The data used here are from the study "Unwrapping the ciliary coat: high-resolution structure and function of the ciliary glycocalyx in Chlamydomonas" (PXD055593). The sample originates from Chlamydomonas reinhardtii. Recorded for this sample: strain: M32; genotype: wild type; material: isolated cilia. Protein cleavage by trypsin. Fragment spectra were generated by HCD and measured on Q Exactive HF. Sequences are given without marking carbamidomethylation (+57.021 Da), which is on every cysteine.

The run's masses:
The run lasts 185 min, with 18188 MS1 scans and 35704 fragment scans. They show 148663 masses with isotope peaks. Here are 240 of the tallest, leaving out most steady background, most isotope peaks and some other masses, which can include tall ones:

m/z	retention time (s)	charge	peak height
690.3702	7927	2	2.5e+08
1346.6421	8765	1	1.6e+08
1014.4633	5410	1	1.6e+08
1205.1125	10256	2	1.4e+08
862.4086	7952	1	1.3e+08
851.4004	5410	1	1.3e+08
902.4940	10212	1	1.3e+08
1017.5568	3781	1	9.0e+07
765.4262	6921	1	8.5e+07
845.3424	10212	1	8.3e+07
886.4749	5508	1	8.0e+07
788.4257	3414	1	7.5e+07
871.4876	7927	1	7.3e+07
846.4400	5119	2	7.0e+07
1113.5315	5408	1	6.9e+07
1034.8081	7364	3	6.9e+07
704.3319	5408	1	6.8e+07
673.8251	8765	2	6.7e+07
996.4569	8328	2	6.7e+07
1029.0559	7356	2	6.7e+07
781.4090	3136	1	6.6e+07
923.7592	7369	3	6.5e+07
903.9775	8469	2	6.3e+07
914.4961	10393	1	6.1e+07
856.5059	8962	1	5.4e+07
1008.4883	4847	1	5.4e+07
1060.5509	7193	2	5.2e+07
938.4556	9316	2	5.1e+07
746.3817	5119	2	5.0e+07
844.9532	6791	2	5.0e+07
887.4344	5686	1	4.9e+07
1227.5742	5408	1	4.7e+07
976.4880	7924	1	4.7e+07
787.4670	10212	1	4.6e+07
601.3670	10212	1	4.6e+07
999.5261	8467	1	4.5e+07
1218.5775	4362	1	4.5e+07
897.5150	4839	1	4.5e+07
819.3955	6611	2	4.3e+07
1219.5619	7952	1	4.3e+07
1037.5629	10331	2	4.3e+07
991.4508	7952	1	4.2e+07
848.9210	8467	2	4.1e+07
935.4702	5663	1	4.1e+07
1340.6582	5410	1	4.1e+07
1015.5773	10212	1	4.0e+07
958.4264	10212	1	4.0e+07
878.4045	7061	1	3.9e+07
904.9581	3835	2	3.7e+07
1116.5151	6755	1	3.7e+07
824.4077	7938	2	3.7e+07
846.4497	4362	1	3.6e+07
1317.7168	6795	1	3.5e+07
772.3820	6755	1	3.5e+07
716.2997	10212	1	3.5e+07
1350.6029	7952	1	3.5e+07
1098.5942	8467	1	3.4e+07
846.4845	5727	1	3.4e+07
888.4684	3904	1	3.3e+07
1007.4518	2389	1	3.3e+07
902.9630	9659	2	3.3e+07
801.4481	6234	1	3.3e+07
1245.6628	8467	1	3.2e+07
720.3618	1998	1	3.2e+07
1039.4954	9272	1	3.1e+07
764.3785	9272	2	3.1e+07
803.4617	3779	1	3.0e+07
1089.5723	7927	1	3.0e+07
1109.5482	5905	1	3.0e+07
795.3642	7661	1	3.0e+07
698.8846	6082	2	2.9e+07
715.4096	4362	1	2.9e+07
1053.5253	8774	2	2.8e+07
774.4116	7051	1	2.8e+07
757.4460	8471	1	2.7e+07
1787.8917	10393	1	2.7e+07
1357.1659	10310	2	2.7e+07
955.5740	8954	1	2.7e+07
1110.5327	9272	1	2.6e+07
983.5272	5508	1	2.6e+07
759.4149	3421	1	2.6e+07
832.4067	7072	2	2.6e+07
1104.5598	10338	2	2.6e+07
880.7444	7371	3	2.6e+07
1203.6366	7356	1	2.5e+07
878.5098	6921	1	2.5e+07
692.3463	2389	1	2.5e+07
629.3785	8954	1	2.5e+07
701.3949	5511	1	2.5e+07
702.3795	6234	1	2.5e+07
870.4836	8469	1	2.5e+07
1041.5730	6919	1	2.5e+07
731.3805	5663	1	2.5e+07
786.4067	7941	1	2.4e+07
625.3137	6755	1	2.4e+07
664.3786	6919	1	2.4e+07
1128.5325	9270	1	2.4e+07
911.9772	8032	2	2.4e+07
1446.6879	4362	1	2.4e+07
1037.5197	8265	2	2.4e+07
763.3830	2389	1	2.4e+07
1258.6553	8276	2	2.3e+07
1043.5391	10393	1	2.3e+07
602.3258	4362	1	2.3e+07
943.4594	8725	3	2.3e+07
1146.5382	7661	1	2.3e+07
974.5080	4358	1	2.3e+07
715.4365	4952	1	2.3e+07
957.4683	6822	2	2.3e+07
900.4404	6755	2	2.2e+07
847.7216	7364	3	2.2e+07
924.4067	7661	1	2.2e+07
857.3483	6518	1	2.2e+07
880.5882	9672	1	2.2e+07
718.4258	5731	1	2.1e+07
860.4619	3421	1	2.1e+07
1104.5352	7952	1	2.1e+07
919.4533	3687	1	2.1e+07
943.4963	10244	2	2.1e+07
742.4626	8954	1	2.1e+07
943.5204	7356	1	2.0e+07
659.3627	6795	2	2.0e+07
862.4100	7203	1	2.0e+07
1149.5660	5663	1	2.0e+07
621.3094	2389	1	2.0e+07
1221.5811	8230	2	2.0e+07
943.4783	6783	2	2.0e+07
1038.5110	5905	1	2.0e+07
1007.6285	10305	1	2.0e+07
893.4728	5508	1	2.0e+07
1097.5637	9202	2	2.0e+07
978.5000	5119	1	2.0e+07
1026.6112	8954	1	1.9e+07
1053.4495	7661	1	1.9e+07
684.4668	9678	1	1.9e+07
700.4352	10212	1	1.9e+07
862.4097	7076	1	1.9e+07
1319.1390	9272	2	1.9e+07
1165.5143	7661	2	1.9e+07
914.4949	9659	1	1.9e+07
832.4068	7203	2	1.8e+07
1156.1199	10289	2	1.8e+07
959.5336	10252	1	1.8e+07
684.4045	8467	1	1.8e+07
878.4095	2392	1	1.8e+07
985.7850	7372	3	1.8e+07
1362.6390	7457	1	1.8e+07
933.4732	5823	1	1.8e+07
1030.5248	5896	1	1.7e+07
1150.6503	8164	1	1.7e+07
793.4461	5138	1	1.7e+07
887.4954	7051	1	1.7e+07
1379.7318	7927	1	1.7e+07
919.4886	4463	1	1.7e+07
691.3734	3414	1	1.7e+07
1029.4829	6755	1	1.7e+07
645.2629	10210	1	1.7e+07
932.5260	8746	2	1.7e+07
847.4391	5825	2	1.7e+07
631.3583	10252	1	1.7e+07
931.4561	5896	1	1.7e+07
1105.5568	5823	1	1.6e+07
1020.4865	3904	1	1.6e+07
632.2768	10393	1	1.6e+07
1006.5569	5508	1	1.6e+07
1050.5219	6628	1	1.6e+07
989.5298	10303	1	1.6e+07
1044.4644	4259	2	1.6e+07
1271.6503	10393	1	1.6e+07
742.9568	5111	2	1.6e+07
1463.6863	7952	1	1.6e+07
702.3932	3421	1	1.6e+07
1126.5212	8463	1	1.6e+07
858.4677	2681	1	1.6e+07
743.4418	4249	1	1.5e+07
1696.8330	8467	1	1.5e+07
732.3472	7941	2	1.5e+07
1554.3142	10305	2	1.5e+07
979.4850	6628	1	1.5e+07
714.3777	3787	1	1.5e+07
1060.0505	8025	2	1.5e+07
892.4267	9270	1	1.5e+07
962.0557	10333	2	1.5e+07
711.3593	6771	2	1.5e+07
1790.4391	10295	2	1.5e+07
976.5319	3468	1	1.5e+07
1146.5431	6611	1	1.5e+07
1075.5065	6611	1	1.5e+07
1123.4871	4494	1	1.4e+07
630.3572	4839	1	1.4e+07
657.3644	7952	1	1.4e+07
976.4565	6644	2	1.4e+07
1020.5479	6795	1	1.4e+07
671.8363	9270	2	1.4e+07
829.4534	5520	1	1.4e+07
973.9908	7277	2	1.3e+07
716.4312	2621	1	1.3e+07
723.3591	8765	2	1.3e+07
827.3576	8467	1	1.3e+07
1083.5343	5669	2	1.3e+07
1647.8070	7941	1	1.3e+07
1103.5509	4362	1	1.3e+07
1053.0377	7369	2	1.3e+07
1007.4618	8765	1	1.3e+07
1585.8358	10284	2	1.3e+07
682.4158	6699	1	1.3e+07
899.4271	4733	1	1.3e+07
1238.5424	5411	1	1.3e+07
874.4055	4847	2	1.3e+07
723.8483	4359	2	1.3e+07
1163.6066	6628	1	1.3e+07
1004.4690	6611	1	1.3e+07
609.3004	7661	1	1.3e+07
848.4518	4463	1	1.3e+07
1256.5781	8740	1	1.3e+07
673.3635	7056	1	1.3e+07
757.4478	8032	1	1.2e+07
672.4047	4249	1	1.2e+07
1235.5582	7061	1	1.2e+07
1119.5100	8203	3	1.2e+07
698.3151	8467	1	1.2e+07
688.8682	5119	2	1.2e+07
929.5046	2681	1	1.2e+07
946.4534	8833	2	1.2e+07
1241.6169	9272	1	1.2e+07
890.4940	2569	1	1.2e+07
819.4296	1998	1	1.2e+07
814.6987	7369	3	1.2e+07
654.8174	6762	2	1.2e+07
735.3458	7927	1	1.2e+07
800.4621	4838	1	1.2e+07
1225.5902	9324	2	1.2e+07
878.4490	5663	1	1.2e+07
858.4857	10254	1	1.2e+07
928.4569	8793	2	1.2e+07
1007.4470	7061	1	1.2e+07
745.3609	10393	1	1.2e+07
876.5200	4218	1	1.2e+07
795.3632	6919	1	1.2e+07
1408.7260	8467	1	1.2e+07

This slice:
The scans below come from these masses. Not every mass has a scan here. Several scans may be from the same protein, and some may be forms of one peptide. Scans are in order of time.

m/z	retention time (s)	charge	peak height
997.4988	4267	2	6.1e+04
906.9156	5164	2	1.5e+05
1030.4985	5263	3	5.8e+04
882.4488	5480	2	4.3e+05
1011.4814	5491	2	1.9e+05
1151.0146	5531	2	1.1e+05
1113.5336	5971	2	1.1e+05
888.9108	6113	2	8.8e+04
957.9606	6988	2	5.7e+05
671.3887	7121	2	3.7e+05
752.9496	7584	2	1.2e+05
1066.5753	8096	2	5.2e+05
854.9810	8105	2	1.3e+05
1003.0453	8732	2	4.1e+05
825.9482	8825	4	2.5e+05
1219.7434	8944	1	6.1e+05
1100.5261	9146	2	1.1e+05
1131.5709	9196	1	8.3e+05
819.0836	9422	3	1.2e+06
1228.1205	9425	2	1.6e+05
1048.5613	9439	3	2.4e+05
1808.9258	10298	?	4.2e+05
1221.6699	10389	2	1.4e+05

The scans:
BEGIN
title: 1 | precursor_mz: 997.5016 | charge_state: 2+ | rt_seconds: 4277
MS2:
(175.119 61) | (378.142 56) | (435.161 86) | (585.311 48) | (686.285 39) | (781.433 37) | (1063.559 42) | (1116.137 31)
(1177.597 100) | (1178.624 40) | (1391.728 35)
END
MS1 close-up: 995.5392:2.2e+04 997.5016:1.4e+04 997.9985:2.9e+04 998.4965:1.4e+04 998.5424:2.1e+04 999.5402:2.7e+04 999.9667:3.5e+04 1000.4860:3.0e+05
Proposed peptide: [-17.0265]-QEHGPATIGGPGQPVPQGQR, probability 90%
Source protein: 1,3-beta-glucan synthase (CHLRE_13g574900v5, A0A2K3CZX6)
Assignments: y_1 175.12 | b_3 378.14 | b_4 435.16 | y_5 585.31 | b_7-H2O 686.29 | y_7 781.43 | y_10 1063.56 | y_12 1177.60 | y_14 1391.73

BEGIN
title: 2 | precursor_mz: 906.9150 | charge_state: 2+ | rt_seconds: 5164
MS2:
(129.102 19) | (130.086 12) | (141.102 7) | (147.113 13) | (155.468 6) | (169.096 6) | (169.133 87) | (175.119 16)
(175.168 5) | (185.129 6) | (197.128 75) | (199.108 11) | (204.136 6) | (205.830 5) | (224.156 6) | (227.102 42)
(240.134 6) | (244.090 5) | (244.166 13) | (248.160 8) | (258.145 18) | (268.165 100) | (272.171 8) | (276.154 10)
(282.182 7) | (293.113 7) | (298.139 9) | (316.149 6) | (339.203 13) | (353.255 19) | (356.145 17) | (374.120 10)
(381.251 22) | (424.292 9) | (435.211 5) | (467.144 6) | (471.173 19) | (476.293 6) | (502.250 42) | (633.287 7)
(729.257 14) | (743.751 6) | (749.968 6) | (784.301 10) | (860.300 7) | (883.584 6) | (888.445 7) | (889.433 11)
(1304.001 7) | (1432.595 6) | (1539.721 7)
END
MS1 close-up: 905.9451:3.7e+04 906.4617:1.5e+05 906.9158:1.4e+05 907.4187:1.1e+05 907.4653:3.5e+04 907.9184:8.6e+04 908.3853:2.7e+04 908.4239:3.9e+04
Proposed peptide: PVALAPEEDEEMPEEK, probability 90%
Source protein: 1,3-beta-glucan synthase (CHLRE_13g574900v5, A0A2K3CZX6)
Assignments: y_1-H2O 129.10 | y_1-NH3 130.09 | int(AP-CO) 141.10 | y_1 147.11 | int(AP) 169.10 | a_2 169.13 | int(AL) 185.13 | b_2 197.13 | int(PE-CO) 199.11 | int(PE) 227.10 | y_2-H2O 258.15 | b_3 268.17 | y_2 276.15 | int(LAP) 282.18 | int(APE) 298.14 | a_4 353.26 | int(PEE) 356.15 | int(EED) 374.12 | b_4 381.25 | int(PEED) 471.17 | y_4 502.25 | y_5 633.29 | int(PEEDEE) 729.26 | y_12 1432.60

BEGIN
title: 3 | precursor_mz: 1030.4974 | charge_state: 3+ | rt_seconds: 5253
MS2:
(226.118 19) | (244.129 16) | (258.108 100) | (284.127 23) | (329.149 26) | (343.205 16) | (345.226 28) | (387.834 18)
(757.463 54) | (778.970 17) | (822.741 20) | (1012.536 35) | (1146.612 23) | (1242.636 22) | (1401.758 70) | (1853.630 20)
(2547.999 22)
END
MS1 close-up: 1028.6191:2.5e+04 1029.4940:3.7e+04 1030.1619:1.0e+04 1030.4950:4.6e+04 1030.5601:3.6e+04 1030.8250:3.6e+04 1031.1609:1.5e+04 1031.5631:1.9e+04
Proposed peptide: ADAALEDADVDDDKDKPASAGSAATVATLER isolated at M+1, probability 60%; or none of these, probability 40%
Source protein: 1,3-beta-glucan synthase (CHLRE_13g574900v5, A0A2K3CZX6), if the peptide is right
Assignments: int(DK) 244.13 | b_3 258.11 | b_4 329.15 | y_12 1146.61 | y_15 1401.76

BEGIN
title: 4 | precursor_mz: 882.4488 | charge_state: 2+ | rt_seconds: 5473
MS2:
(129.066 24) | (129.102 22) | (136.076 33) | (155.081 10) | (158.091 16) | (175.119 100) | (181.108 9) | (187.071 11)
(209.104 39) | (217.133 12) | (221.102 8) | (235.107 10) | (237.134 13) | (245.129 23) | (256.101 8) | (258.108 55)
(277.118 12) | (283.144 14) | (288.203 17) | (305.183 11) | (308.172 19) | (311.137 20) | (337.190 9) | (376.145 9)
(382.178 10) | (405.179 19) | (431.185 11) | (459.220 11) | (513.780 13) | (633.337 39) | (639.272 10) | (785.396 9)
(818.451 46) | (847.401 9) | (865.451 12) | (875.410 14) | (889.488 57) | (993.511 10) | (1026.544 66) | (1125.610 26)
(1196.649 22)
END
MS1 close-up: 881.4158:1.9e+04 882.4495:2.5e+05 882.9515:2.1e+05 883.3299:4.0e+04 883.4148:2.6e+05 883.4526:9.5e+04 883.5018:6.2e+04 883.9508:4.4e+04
Proposed peptide: AGEFYAVHAGKPFVDR, probability 99%
Source protein: Nucleoside diphosphate kinase (CHLRE_12g558700v5, A8JGW5)
Assignments: b_2 129.07 | Imm-Y 136.08 | y_1-NH3 158.09 | y_1 175.12 | int(HA-CO) 181.11 | int(GE) 187.07 | int(HA) 209.10 | int(PF-CO) 217.13 | int(YA) 235.11 | int(VH) 237.13 | int(PF) 245.13 | b_3 258.11 | int(EF) 277.12 | int(FY-CO) 283.14 | int(AVH) 308.17 | int(FY) 311.14 | int(FYA) 382.18 | b_4 405.18 | int(PFVD) 459.22 | y_9²⁺ 513.78 | y_5 633.34 | b_6 639.27 | y_7 818.45 | b_8 875.41 | y_8 889.49 | y_9 1026.54 | y_10 1125.61 | y_11 1196.65

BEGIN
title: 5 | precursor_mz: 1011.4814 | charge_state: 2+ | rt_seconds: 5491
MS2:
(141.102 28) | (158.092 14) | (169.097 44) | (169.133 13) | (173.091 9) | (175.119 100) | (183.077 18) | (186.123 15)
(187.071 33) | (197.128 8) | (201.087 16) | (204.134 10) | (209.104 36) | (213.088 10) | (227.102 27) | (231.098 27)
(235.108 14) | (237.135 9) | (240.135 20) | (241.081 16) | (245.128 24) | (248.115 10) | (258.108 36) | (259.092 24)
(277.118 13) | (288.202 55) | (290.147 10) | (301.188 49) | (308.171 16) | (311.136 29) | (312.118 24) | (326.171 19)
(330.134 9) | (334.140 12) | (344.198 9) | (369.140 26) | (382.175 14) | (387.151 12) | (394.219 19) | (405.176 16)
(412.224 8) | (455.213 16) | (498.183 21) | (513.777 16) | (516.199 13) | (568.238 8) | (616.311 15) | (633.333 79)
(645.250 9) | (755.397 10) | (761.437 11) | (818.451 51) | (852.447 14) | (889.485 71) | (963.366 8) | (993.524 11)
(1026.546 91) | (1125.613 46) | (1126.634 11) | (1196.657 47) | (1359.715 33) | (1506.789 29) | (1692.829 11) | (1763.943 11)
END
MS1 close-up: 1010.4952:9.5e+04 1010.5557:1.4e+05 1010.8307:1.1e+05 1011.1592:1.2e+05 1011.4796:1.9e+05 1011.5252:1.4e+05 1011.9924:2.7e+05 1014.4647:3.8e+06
Compared with scan 4, this peptide measures about 258.07 Da heavier. Shared peaks include scan 4's y_1, y_5, y_7, y_8, y_9, y_9²⁺, y_10 and y_11.
Proposed peptide: EEAGEFYAVHAGKPFVDR, probability 90%
Source protein: Nucleoside diphosphate kinase (CHLRE_12g558700v5, A8JGW5)
Assignments: y_1-NH3 158.09 | int(EA-CO) 173.09 | y_1 175.12 | int(EA-H2O) 183.08 | int(GK) 186.12 | int(GE) 187.07 | int(EA) 201.09 | int(HA) 209.10 | a_2 231.10 | int(YA) 235.11 | int(VH) 237.14 | b_2-H2O 241.08 | int(PF) 245.13 | int(EAG) 258.11 | b_2 259.09 | int(EF) 277.12 | y_2 290.15 | int(AVH) 308.17 | int(FY) 311.14 | b_3-H2O 312.12 | b_3 330.13 | int(GEF) 334.14 | int(PFV) 344.20 | b_4-H2O 369.14 | int(FYA) 382.18 | b_4 387.15 | int(HAGK) 394.22 | int(AGEF) 405.18 | b_5-H2O 498.18 | y_9²⁺ 513.78 | b_5 516.20 | y_5-NH3 616.31 | y_5 633.33 | b_6-H2O 645.25 | y_6 761.44 | y_7 818.45 | y_8 889.49 | y_9 1026.55 | y_10 1125.61 | y_11 1196.66 | y_12 1359.72 | y_13 1506.79 | y_15 1692.83

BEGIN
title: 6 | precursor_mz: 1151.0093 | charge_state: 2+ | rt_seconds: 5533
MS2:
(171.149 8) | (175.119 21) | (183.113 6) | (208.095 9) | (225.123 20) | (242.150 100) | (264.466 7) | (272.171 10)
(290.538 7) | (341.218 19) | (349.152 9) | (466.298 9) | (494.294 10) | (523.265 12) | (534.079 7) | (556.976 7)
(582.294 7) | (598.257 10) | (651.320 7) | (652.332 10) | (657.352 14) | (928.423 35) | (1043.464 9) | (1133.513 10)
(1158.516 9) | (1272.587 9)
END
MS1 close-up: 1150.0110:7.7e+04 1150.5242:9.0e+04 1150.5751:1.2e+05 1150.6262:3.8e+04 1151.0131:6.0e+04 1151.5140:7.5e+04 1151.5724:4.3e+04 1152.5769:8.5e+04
Proposed peptide: LQVVN[+0.9840]EDDDDLDGGYQGYQR isolated at M+1, probability 50%; or LQVVNEDDDDLDGGYQGYQR isolated at M+2, probability 35%
Either deamidation, or the instrument picked a heavier isotope.
Source protein: 1,3-beta-glucan synthase (CHLRE_13g574900v5, A0A2K3CZX6)
Assignments (first sequence): y_1 175.12 | b_2-NH3 225.12 | b_2 242.15 | b_3 341.22 | int(GYQ) 349.15 | y_4 523.27 | y_5 651.32 | y_8 928.42

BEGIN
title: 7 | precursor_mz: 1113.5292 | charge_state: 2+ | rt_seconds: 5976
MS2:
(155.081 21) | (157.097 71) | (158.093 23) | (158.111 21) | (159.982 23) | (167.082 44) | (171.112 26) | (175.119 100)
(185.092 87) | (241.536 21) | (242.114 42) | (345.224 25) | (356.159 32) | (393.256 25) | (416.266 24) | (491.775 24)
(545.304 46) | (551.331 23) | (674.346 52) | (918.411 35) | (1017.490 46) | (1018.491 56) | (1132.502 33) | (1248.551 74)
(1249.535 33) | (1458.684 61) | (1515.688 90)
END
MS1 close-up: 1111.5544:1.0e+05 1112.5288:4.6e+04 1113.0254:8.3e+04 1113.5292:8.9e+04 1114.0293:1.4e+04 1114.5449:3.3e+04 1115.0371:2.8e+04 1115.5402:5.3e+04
Proposed peptide: VAPSPSGNGPIDDVEDEEAAVR isolated at M+2, probability 75%; or VAPSPSGN[+0.9840]GPIDDVEDEEAAVR isolated at M+1, probability 15%
Either deamidation, or the instrument picked a heavier isotope.
Source protein: 1,3-beta-glucan synthase (CHLRE_13g574900v5, A0A2K3CZX6)
Assignments (first sequence): y_1-NH3 158.09 | b_2 171.11 | y_1 175.12 | int(PSG) 242.11 | y_3 345.22 | int(PSGN) 356.16 | y_4 416.27 | y_5 545.30 | y_6 674.35 | y_8 918.41 | y_9 1017.49 | y_9 isotope 1018.49 | y_10 1132.50

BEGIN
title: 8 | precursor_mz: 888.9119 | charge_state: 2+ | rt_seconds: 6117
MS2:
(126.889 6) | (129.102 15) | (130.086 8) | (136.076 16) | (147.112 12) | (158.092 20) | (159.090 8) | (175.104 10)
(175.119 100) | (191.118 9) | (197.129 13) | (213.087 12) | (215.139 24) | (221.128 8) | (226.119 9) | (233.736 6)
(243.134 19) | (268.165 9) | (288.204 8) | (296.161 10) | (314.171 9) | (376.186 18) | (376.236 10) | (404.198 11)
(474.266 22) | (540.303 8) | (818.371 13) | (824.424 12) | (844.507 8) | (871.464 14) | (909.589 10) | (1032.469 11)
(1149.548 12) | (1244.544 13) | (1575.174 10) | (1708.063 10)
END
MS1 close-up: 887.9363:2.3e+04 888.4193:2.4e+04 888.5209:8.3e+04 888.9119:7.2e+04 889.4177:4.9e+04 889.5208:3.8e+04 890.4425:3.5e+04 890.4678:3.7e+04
Proposed peptide: ELAFAPDVDGGDDTPTR isolated at M+1, probability 90%
Source protein: 1,3-beta-glucan synthase (CHLRE_13g574900v5, A0A2K3CZX6)
Assignments: y_1-NH3 158.09 | y_1 175.12 | int(PD) 213.09 | a_2 215.14 | b_2 243.13 | b_3-H2O 296.16 | b_3 314.17 | y_4 474.27 | y_8 818.37 | y_10 1032.47 | y_12 1244.54

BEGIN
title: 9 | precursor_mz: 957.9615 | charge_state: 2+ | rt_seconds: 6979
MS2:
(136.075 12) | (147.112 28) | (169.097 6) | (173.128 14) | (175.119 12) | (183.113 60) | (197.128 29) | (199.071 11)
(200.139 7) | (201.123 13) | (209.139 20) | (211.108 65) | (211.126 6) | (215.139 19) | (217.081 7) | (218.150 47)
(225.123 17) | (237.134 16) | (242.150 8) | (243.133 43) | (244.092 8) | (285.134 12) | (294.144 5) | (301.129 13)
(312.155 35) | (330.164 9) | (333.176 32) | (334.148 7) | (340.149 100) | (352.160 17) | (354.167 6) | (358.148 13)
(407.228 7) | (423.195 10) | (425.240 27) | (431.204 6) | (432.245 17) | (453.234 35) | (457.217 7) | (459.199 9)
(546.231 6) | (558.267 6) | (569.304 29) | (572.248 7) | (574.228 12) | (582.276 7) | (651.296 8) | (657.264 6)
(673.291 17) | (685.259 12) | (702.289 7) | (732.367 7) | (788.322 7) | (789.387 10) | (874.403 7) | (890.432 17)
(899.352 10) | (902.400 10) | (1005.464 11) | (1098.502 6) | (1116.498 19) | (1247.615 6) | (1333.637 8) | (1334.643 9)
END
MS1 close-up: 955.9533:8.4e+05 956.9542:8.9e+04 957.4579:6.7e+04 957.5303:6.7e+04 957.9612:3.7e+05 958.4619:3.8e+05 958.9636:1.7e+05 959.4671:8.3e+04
Proposed peptide: unidentified

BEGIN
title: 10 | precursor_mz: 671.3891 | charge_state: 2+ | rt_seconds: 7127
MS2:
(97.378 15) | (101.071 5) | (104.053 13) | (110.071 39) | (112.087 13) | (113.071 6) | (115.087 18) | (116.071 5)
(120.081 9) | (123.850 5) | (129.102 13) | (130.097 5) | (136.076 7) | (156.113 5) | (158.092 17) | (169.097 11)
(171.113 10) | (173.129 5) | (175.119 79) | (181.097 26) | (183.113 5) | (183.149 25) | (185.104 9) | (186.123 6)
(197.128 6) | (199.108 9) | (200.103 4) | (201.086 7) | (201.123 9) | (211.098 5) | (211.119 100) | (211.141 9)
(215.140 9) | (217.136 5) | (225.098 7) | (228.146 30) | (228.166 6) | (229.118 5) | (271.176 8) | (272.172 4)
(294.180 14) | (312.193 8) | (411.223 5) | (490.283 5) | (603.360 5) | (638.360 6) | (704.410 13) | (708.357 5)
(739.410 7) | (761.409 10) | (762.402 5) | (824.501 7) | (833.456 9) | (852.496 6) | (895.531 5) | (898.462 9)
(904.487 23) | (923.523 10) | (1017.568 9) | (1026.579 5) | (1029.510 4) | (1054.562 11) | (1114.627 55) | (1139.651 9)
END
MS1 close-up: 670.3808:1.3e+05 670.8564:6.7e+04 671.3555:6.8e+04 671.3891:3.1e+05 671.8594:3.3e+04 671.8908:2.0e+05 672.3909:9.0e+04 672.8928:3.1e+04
Proposed peptide: ARPLAETLAMLR, probability 99%
Source protein: Uncharacterized protein (CHLRE_12g495250v5, A0A2K3D212)
Assignments: Imm-M 104.05 | Imm-R-NH3 112.09 | y_1-NH3 158.09 | y_1 175.12 | int(PL-CO) 183.15 | int(TL-H2O) 197.13 | int(AE) 201.09 | b_2-NH3 211.12 | int(PL) 211.14 | int(TL) 215.14 | b_2 228.15 | y_2-NH3 271.18 | int(PLAE) 411.22 | y_4 490.28 | y_5 603.36 | b_6 638.36 | y_6 704.41 | b_7 739.41 | a_8 824.50 | y_7 833.46 | b_8 852.50 | a_9 895.53 | y_8 904.49 | b_9 923.52 | y_9 1017.57 | a_10 1026.58 | b_10 1054.56 | y_10 1114.63

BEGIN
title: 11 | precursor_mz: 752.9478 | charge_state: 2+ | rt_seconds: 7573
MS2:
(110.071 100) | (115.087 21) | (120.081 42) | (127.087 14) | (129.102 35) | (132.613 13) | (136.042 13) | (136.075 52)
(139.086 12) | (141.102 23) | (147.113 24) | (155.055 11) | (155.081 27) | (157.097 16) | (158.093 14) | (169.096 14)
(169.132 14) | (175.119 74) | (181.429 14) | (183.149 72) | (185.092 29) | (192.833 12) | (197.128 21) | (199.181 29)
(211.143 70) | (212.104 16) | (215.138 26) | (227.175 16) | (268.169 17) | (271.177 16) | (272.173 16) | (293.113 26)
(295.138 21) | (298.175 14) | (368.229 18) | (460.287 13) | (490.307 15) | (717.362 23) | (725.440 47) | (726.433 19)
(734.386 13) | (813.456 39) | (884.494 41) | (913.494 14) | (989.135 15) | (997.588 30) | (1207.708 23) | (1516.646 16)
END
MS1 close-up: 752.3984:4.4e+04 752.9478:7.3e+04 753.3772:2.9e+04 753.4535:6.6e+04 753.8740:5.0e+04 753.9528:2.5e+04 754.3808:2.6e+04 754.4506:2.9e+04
Proposed peptide: LPSPLLASGAAAAPLR, probability 90%
Source protein: 1,3-beta-glucan synthase (CHLRE_13g574900v5, A0A2K3CZX6)
Assignments: y_1-NH3 158.09 | y_1 175.12 | a_2 183.15 | b_2 211.14 | y_2-NH3 271.18 | b_3 298.18 | y_3-NH3 368.23 | b_5-H2O 490.31 | y_8 726.43 | y_9 813.46 | y_10 884.49 | y_11 997.59 | y_13 1207.71

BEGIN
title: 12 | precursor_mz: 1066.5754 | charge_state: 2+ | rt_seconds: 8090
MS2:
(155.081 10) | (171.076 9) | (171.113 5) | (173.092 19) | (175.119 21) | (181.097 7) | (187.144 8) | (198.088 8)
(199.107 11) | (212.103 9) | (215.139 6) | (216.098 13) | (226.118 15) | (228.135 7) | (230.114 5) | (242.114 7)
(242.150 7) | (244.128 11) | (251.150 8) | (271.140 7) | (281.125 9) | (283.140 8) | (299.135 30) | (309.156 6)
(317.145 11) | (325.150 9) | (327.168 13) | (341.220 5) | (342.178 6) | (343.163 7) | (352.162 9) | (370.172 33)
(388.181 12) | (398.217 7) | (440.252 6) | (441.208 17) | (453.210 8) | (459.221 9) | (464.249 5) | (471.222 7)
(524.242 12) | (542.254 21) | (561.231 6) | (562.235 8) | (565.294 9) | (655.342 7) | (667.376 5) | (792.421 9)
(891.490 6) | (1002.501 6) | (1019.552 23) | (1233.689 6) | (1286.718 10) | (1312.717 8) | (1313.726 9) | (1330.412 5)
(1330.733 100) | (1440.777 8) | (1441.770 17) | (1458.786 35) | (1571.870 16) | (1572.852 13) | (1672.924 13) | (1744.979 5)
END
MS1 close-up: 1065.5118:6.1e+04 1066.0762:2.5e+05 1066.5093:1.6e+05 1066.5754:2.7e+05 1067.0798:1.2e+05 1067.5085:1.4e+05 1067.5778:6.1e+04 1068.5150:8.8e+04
Proposed peptide: ATSGAAAEGKVTAAAASLVSELR isolated at M+1, probability 60%; or none of these, probability 40%
Source protein: Uncharacterized protein (CHLRE_03g187750v5, A0A2K3DY42), if the peptide is right
Assignments: b_2-H2O 155.08 | b_2 173.09 | y_1 175.12 | int(SGA-H2O) 198.09 | int(AAS-H2O) 212.10 | int(SGA) 216.10 | int(TAA-H2O) 226.12 | int(AAS) 230.11 | b_3-H2O 242.11 | int(TAA) 244.13 | int(GAAA) 271.14 | b_4-H2O 299.14 | b_4 317.15 | int(AAAE) 343.16 | b_5-H2O 370.17 | b_5 388.18 | b_6-H2O 441.21 | b_6 459.22 | y_17 1672.92

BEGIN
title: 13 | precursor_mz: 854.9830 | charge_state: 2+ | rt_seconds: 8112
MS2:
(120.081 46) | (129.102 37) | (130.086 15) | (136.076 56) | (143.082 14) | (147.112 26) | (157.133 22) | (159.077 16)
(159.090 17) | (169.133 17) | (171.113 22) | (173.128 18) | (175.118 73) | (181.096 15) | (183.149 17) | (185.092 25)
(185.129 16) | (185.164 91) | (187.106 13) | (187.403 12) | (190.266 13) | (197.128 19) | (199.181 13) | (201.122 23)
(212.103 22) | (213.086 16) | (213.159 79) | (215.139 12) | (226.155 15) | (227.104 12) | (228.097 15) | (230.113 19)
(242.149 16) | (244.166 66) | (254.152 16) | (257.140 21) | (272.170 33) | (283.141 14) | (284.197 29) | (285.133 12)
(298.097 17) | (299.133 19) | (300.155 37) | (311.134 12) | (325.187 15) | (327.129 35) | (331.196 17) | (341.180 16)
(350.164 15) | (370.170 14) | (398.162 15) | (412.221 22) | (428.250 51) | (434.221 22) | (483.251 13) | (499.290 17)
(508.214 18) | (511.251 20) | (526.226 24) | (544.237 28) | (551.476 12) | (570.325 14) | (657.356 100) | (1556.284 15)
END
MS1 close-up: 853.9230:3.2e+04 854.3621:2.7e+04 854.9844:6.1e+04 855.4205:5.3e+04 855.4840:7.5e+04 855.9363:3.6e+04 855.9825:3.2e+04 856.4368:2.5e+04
Proposed peptide: LVALDVEQAISAAPSPK, probability 99%
Source protein: Uncharacterized protein (CHLRE_16g683147v5, A0A2K3CW18)
Assignments: y_1-H2O 129.10 | y_1-NH3 130.09 | y_1 147.11 | a_2 185.16 | int(SAA-H2O) 212.10 | b_2 213.16 | y_2-H2O 226.16 | int(SAA) 230.11 | y_2 244.17 | b_3 284.20 | int(ALD) 300.16 | y_3 331.20 | y_4 428.25 | y_5 499.29 | y_6 570.33 | y_7 657.36

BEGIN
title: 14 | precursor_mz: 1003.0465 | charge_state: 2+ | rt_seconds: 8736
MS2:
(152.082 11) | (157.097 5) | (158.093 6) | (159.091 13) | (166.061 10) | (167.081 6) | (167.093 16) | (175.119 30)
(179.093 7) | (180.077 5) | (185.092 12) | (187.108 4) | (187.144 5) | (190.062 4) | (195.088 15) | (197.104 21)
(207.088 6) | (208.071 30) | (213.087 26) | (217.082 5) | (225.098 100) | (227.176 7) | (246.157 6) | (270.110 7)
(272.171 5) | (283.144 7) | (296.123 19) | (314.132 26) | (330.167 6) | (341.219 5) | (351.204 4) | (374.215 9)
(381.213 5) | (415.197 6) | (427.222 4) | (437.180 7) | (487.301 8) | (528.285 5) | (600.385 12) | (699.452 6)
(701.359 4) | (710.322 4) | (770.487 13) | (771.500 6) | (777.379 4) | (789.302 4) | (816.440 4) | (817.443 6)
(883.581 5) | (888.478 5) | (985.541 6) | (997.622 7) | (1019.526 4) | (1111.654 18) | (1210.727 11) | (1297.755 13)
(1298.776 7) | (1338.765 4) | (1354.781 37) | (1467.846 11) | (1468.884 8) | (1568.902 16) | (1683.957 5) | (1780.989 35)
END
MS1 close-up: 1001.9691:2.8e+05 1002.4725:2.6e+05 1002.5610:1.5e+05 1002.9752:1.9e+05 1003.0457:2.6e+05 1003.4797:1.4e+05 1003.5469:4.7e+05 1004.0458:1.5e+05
Proposed peptide: SHPDTLGSVNNLAVLLQAR, probability 99%
Source protein: Uncharacterized protein (CHLRE_12g495250v5, A0A2K3D212)
Assignments: y_1-NH3 158.09 | y_1 175.12 | int(PD-CO) 185.09 | int(SV) 187.11 | a_2 197.10 | b_2-H2O 207.09 | int(PD) 213.09 | int(DT) 217.08 | b_2 225.10 | int(LL) 227.18 | y_2 246.16 | int(PDT-H2O) 296.12 | int(PDT) 314.13 | int(DTL) 330.17 | y_3 374.22 | int(SVNN) 415.20 | int(PDTL) 427.22 | b_4 437.18 | y_4 487.30 | y_5 600.39 | y_6 699.45 | y_7 770.49 | b_16²⁺ 816.44 | y_8 883.58 | y_9 997.62 | y_10 1111.65 | y_11 1210.73 | y_12 1297.76 | y_13 1354.78 | y_14 1467.85 | y_15 1568.90 | y_16 1683.96 | y_17 1780.99

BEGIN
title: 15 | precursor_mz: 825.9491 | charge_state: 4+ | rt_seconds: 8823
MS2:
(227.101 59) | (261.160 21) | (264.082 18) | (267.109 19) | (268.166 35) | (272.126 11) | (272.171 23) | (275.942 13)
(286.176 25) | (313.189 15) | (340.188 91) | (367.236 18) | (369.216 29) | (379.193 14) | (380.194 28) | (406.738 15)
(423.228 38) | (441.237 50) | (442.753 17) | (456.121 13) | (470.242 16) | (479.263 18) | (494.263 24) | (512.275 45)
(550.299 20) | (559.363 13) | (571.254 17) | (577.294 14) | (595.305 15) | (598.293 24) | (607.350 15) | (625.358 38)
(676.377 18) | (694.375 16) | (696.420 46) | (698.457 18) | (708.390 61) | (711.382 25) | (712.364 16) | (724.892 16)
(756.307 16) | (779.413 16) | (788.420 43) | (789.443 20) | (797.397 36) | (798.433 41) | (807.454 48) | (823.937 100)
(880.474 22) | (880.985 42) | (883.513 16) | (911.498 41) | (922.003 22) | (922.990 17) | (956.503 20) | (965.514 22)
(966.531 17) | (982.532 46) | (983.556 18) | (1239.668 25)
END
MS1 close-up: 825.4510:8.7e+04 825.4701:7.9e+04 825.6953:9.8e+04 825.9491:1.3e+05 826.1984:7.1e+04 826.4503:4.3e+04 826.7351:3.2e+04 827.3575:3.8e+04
Proposed peptide: RVLAATEAALGADHAQALTSAANLASLLQEHGK isolated at M+2, probability 90%
Source protein: Uncharacterized protein (CHLRE_12g495250v5, A0A2K3D212)
Assignments: int(ALT-H2O) 268.17 | int(EAA) 272.13 | int(ALT) 286.18 | int(QAL) 313.19 | b_8²⁺ 406.74 | y_4 470.24 | y_5 598.29 | y_13²⁺ 676.38 | y_6 711.38 | b_16-H2O²⁺ 779.41 | b_16²⁺ 788.42 | b_17²⁺ 823.94 | b_18²⁺ 880.47 | b_9 883.51 | y_8 911.50 | b_19-H2O²⁺ 922.00 | y_9-NH3 965.51 | y_9 982.53 | b_13 1239.67

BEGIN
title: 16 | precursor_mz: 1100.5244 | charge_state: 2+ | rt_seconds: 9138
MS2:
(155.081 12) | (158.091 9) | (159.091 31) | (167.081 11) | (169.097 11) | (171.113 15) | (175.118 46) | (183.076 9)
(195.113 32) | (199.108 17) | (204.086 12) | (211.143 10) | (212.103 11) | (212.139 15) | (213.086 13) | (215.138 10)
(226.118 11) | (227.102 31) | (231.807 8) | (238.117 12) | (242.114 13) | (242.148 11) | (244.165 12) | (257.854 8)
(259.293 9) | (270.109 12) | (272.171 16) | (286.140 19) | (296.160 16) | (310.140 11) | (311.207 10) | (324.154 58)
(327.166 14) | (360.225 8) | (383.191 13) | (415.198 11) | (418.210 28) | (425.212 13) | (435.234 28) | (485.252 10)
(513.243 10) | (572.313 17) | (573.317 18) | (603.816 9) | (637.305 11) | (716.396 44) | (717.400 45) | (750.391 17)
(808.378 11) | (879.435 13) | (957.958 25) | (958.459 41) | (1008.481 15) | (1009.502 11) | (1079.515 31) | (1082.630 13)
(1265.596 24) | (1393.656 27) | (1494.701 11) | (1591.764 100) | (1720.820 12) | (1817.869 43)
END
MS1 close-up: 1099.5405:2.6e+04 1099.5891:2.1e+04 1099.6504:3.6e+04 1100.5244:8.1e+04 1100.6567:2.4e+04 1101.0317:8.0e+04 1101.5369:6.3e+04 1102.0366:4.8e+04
Proposed peptide: IGDPPEPTGAWAEEIMAPYR, probability 99%
Source protein: DJ-1/PfpI domain-containing protein (CHLRE_01g004950v5, A8JFZ4)
Assignments: y_1-NH3 158.09 | Imm-W 159.09 | int(AP) 169.10 | b_2 171.11 | y_1 175.12 | int(PP) 195.11 | int(PT) 199.11 | int(DP) 213.09 | int(PE) 227.10 | int(GDP) 270.11 | b_3 286.14 | int(DPP) 310.14 | int(PPE) 324.15 | int(PTGA) 327.17 | b_4 383.19 | y_3-NH3 418.21 | y_3 435.23 | int(PTGAW) 513.24 | y_5 637.31 | y_6 750.39 | y_7 879.44 | y_17²⁺ 957.96 | y_17²⁺ isotope 958.46 | y_8 1008.48 | y_9 1079.52 | y_10 1265.60 | y_12 1393.66 | y_13 1494.70 | y_14 1591.76 | y_15 1720.82 | y_16 1817.87

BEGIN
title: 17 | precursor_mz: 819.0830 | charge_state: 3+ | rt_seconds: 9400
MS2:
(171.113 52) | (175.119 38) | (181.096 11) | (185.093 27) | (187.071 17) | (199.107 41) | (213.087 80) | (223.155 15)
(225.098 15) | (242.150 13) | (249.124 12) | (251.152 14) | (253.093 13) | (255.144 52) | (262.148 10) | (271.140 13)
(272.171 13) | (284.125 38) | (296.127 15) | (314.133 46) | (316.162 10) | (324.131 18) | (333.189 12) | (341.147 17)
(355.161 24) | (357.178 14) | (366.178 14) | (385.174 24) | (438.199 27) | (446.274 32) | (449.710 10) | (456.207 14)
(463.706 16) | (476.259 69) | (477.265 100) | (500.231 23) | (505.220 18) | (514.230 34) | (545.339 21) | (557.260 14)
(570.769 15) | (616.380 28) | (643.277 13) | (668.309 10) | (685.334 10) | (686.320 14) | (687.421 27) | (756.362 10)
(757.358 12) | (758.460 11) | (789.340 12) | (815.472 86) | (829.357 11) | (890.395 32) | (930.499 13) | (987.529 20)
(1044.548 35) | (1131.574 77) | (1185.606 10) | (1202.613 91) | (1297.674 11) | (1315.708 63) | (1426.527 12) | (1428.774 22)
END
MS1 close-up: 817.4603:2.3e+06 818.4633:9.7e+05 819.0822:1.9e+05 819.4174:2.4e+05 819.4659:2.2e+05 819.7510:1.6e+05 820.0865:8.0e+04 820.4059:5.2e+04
Proposed peptide: TPDAATFADHLLASGGDGAAAVLASR, probability 99%
Source protein: Uncharacterized protein (CHLRE_12g495250v5, A0A2K3D212)
Assignments: a_2 171.11 | y_1 175.12 | b_2-H2O 181.10 | int(PD-CO) 185.09 | int(DA) 187.07 | b_2 199.11 | int(PD) 213.09 | int(HL-CO) 223.16 | int(DH-CO) 225.10 | int(AAV) 242.15 | int(TF) 249.12 | int(HL) 251.15 | int(DH) 253.09 | y_2 262.15 | int(GAAA) 271.14 | int(PDA) 284.13 | b_3-H2O 296.13 | b_3 314.13 | y_3-NH3 316.16 | int(ADH) 324.13 | y_3 333.19 | int(PDAA) 355.16 | a_4 357.18 | int(DHL) 366.18 | b_4 385.17 | b_5-H2O 438.20 | y_4 446.27 | b_5 456.21 | b_10-H2O²⁺ 505.22 | b_10²⁺ 514.23 | y_5 545.34 | b_6 557.26 | b_11²⁺ 570.77 | y_6 616.38 | b_7-H2O 686.32 | y_7 687.42 | b_8-H2O 757.36 | y_8 758.46 | y_9 815.47 | b_9 890.40 | y_10 930.50 | y_11 987.53 | y_12 1044.55 | y_13 1131.57 | y_14-NH3 1185.61 | y_14 1202.61 | y_15-H2O 1297.67 | y_15 1315.71 | y_16 1428.77

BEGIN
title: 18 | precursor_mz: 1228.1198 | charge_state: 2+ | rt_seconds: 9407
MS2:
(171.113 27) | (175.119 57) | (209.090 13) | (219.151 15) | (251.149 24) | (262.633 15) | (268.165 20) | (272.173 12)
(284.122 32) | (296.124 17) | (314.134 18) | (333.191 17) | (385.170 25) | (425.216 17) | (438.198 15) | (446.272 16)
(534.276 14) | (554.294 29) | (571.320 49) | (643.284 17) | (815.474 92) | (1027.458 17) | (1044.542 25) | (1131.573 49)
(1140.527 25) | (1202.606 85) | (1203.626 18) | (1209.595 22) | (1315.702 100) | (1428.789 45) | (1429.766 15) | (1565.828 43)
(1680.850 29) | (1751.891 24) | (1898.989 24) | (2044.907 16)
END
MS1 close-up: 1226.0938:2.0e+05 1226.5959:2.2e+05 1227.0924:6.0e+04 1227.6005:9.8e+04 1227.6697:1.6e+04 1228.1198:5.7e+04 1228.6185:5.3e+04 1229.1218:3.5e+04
Same neutral mass as scan 17, in a different charge state and at about the same time. Shared peaks include that scan's y_3, y_4, y_9, y_12, y_13, y_14, y_15 and y_16.
Proposed peptide: TPDAATFADHLLASGGDGAAAVLASR, probability 99%
Source protein: Uncharacterized protein (CHLRE_12g495250v5, A0A2K3D212)
Assignments: a_2 171.11 | y_1 175.12 | int(HL) 251.15 | int(PDA) 284.12 | b_3-H2O 296.12 | b_3 314.13 | y_3 333.19 | b_4 385.17 | b_5-H2O 438.20 | y_4 446.27 | y_9 815.47 | b_10 1027.46 | y_12 1044.54 | y_13 1131.57 | b_11 1140.53 | y_14 1202.61 | y_15 1315.70 | y_16 1428.79 | y_17 1565.83 | y_18 1680.85 | y_19 1751.89 | y_20 1898.99

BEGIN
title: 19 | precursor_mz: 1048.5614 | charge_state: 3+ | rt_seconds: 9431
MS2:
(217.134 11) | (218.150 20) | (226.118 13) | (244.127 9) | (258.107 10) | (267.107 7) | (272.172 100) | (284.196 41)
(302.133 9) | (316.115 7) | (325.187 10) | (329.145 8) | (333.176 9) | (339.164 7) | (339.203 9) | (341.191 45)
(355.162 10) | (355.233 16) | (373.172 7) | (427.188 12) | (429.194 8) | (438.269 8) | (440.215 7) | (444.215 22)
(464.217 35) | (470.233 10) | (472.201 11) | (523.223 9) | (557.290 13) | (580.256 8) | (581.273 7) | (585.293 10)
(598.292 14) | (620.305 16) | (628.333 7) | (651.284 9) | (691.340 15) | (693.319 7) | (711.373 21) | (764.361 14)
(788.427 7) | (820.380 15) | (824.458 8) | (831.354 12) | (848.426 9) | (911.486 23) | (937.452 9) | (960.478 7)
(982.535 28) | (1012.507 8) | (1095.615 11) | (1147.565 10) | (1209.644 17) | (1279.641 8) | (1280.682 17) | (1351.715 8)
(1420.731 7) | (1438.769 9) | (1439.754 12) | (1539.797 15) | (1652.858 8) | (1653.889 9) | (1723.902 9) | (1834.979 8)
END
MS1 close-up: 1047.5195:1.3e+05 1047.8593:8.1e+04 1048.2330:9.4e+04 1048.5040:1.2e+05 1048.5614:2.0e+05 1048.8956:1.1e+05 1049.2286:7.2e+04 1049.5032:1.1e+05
Proposed peptide: VLAATEAALGADHAQALTSAANLASLLQEHGK isolated at M+1, probability 98%
Source protein: Uncharacterized protein (CHLRE_12g495250v5, A0A2K3D212)
Assignments: int(AAT-H2O) 226.12 | int(AAT) 244.13 | b_3 284.20 | int(ATE) 302.13 | y_3 341.19 | b_4 355.23 | int(AATE) 373.17 | b_5-H2O 438.27 | y_4 470.23 | y_5-NH3 581.27 | y_5 598.29 | y_6 711.37 | y_7 824.46 | y_8 911.49 | y_9 982.54 | y_10 1095.62 | y_11 1209.64 | y_26²⁺ 1279.64 | y_12 1280.68 | y_13 1351.72 | y_14-H2O 1420.73 | y_14 1438.77 | y_15 1539.80 | y_16 1652.86 | y_17 1723.90 | y_18-NH3 1834.98

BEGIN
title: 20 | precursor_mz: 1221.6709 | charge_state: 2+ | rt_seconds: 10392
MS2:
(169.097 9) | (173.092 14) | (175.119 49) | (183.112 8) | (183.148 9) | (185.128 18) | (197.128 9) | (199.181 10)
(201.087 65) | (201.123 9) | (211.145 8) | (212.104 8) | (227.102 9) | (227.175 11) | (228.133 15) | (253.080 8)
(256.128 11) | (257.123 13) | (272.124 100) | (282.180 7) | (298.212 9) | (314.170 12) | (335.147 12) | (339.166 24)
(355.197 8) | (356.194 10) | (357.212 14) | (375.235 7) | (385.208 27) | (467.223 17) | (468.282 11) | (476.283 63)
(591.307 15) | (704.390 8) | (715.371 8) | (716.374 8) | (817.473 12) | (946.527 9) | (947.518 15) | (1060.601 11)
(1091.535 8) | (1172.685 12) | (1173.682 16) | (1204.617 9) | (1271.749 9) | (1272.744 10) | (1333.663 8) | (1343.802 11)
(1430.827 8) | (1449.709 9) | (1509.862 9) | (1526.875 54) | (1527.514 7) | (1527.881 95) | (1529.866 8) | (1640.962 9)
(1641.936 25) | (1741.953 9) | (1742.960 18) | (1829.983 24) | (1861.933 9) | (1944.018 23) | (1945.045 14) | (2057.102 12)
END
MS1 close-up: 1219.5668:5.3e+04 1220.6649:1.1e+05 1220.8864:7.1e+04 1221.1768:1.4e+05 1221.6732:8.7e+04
Proposed peptide: AEALLNSTN[+0.9840]PSAVLLELLDTTVR isolated at M+1, probability 90%
Source protein: TIR domain-containing protein (CHLRE_06g278186v5, A0A2K3DP27)
Assignments: a_2 173.09 | y_1 175.12 | int(TV-H2O) 183.11 | int(AL) 185.13 | int(LL-CO) 199.18 | b_2 201.09 | int(TV) 201.12 | int(LL) 227.18 | int(LN) 228.13 | int(PSA) 256.13 | b_3 272.12 | int(ALL) 298.21 | int(EAL) 314.17 | int(PSAV) 355.20 | a_4 357.21 | y_3 375.24 | b_4 385.21 | int(PSAVL) 468.28 | y_4 476.28 | y_5 591.31 | y_6 704.39 | y_7 817.47 | y_8 946.53 | y_10 1172.69 | y_10 isotope 1173.68 | y_11 1271.75 | y_11 isotope 1272.74 | y_14-NH3 1509.86 | y_14 1526.88 | y_14 isotope 1527.88 | y_15 1641.94 | y_16 1742.96 | y_17 1829.98 | y_18 1944.02 | y_19 2057.10

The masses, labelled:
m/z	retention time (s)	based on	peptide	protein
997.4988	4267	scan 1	[-17.0265]-QEHGPATIGGPGQPVPQGQR	1,3-beta-glucan synthase (A0A2K3CZX6)
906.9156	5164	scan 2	PVALAPEEDEEMPEEK	1,3-beta-glucan synthase (A0A2K3CZX6)
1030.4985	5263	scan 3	ADAALEDADVDDDKDKPASAGSAATVATLER isolated at M+1 (uncertain)	1,3-beta-glucan synthase (A0A2K3CZX6), if the peptide is right
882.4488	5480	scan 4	AGEFYAVHAGKPFVDR	Nucleoside diphosphate kinase (A8JGW5)
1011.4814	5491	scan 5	EEAGEFYAVHAGKPFVDR	Nucleoside diphosphate kinase (A8JGW5)
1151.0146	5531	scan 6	LQVVN[+0.9840]EDDDDLDGGYQGYQR isolated at M+1 (uncertain)	1,3-beta-glucan synthase (A0A2K3CZX6)
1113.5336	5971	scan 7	VAPSPSGNGPIDDVEDEEAAVR isolated at M+2 (uncertain)	1,3-beta-glucan synthase (A0A2K3CZX6)
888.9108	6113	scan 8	ELAFAPDVDGGDDTPTR isolated at M+1	1,3-beta-glucan synthase (A0A2K3CZX6)
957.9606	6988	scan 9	not assigned	-
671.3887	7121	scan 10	ARPLAETLAMLR	Uncharacterized protein (A0A2K3D212)
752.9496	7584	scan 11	LPSPLLASGAAAAPLR	1,3-beta-glucan synthase (A0A2K3CZX6)
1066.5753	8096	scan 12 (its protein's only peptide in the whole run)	ATSGAAAEGKVTAAAASLVSELR isolated at M+1 (uncertain)	Uncharacterized protein (A0A2K3DY42), if the peptide is right (rests on one peptide)
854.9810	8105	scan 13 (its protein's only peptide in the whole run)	LVALDVEQAISAAPSPK	Uncharacterized protein (A0A2K3CW18) (rests on one peptide)
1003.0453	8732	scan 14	SHPDTLGSVNNLAVLLQAR	Uncharacterized protein (A0A2K3D212)
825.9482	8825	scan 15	RVLAATEAALGADHAQALTSAANLASLLQEHGK isolated at M+2	Uncharacterized protein (A0A2K3D212)
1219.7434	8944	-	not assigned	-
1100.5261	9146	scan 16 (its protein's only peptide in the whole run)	IGDPPEPTGAWAEEIMAPYR	DJ-1/PfpI domain-containing protein (A8JFZ4) (rests on one peptide)
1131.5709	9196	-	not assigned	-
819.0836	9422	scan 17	TPDAATFADHLLASGGDGAAAVLASR	Uncharacterized protein (A0A2K3D212)
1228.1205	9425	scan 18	TPDAATFADHLLASGGDGAAAVLASR	Uncharacterized protein (A0A2K3D212)
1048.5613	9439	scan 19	VLAATEAALGADHAQALTSAANLASLLQEHGK isolated at M+1	Uncharacterized protein (A0A2K3D212)
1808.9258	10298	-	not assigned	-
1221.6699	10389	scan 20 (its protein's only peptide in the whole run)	AEALLNSTN[+0.9840]PSAVLLELLDTTVR isolated at M+1	TIR domain-containing protein (A0A2K3DP27) (rests on one peptide)

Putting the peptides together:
- Scans 1, 2, 6, 7, 8 and 11: 6 peptides of 1,3-beta-glucan synthase (CHLRE_13g574900v5, A0A2K3CZX6). These scans cover residues 170-189, 220-235, 1526-1545, 1580-1595, 1965-1981 and 2141-2162 of its 3592 residues. Scan 3 may belong here too.
- Scans 4 and 5: 2 peptides of Nucleoside diphosphate kinase (CHLRE_12g558700v5, A8JGW5). These scans cover residues 131-148 of its 380 residues.
- Scans 10, 14, 15, 17, 18 and 19: 5 peptides of Uncharacterized protein (CHLRE_12g495250v5, A0A2K3D212). These scans cover residues 138-163, 178-189, 405-437 and 627-645 of its 730 residues.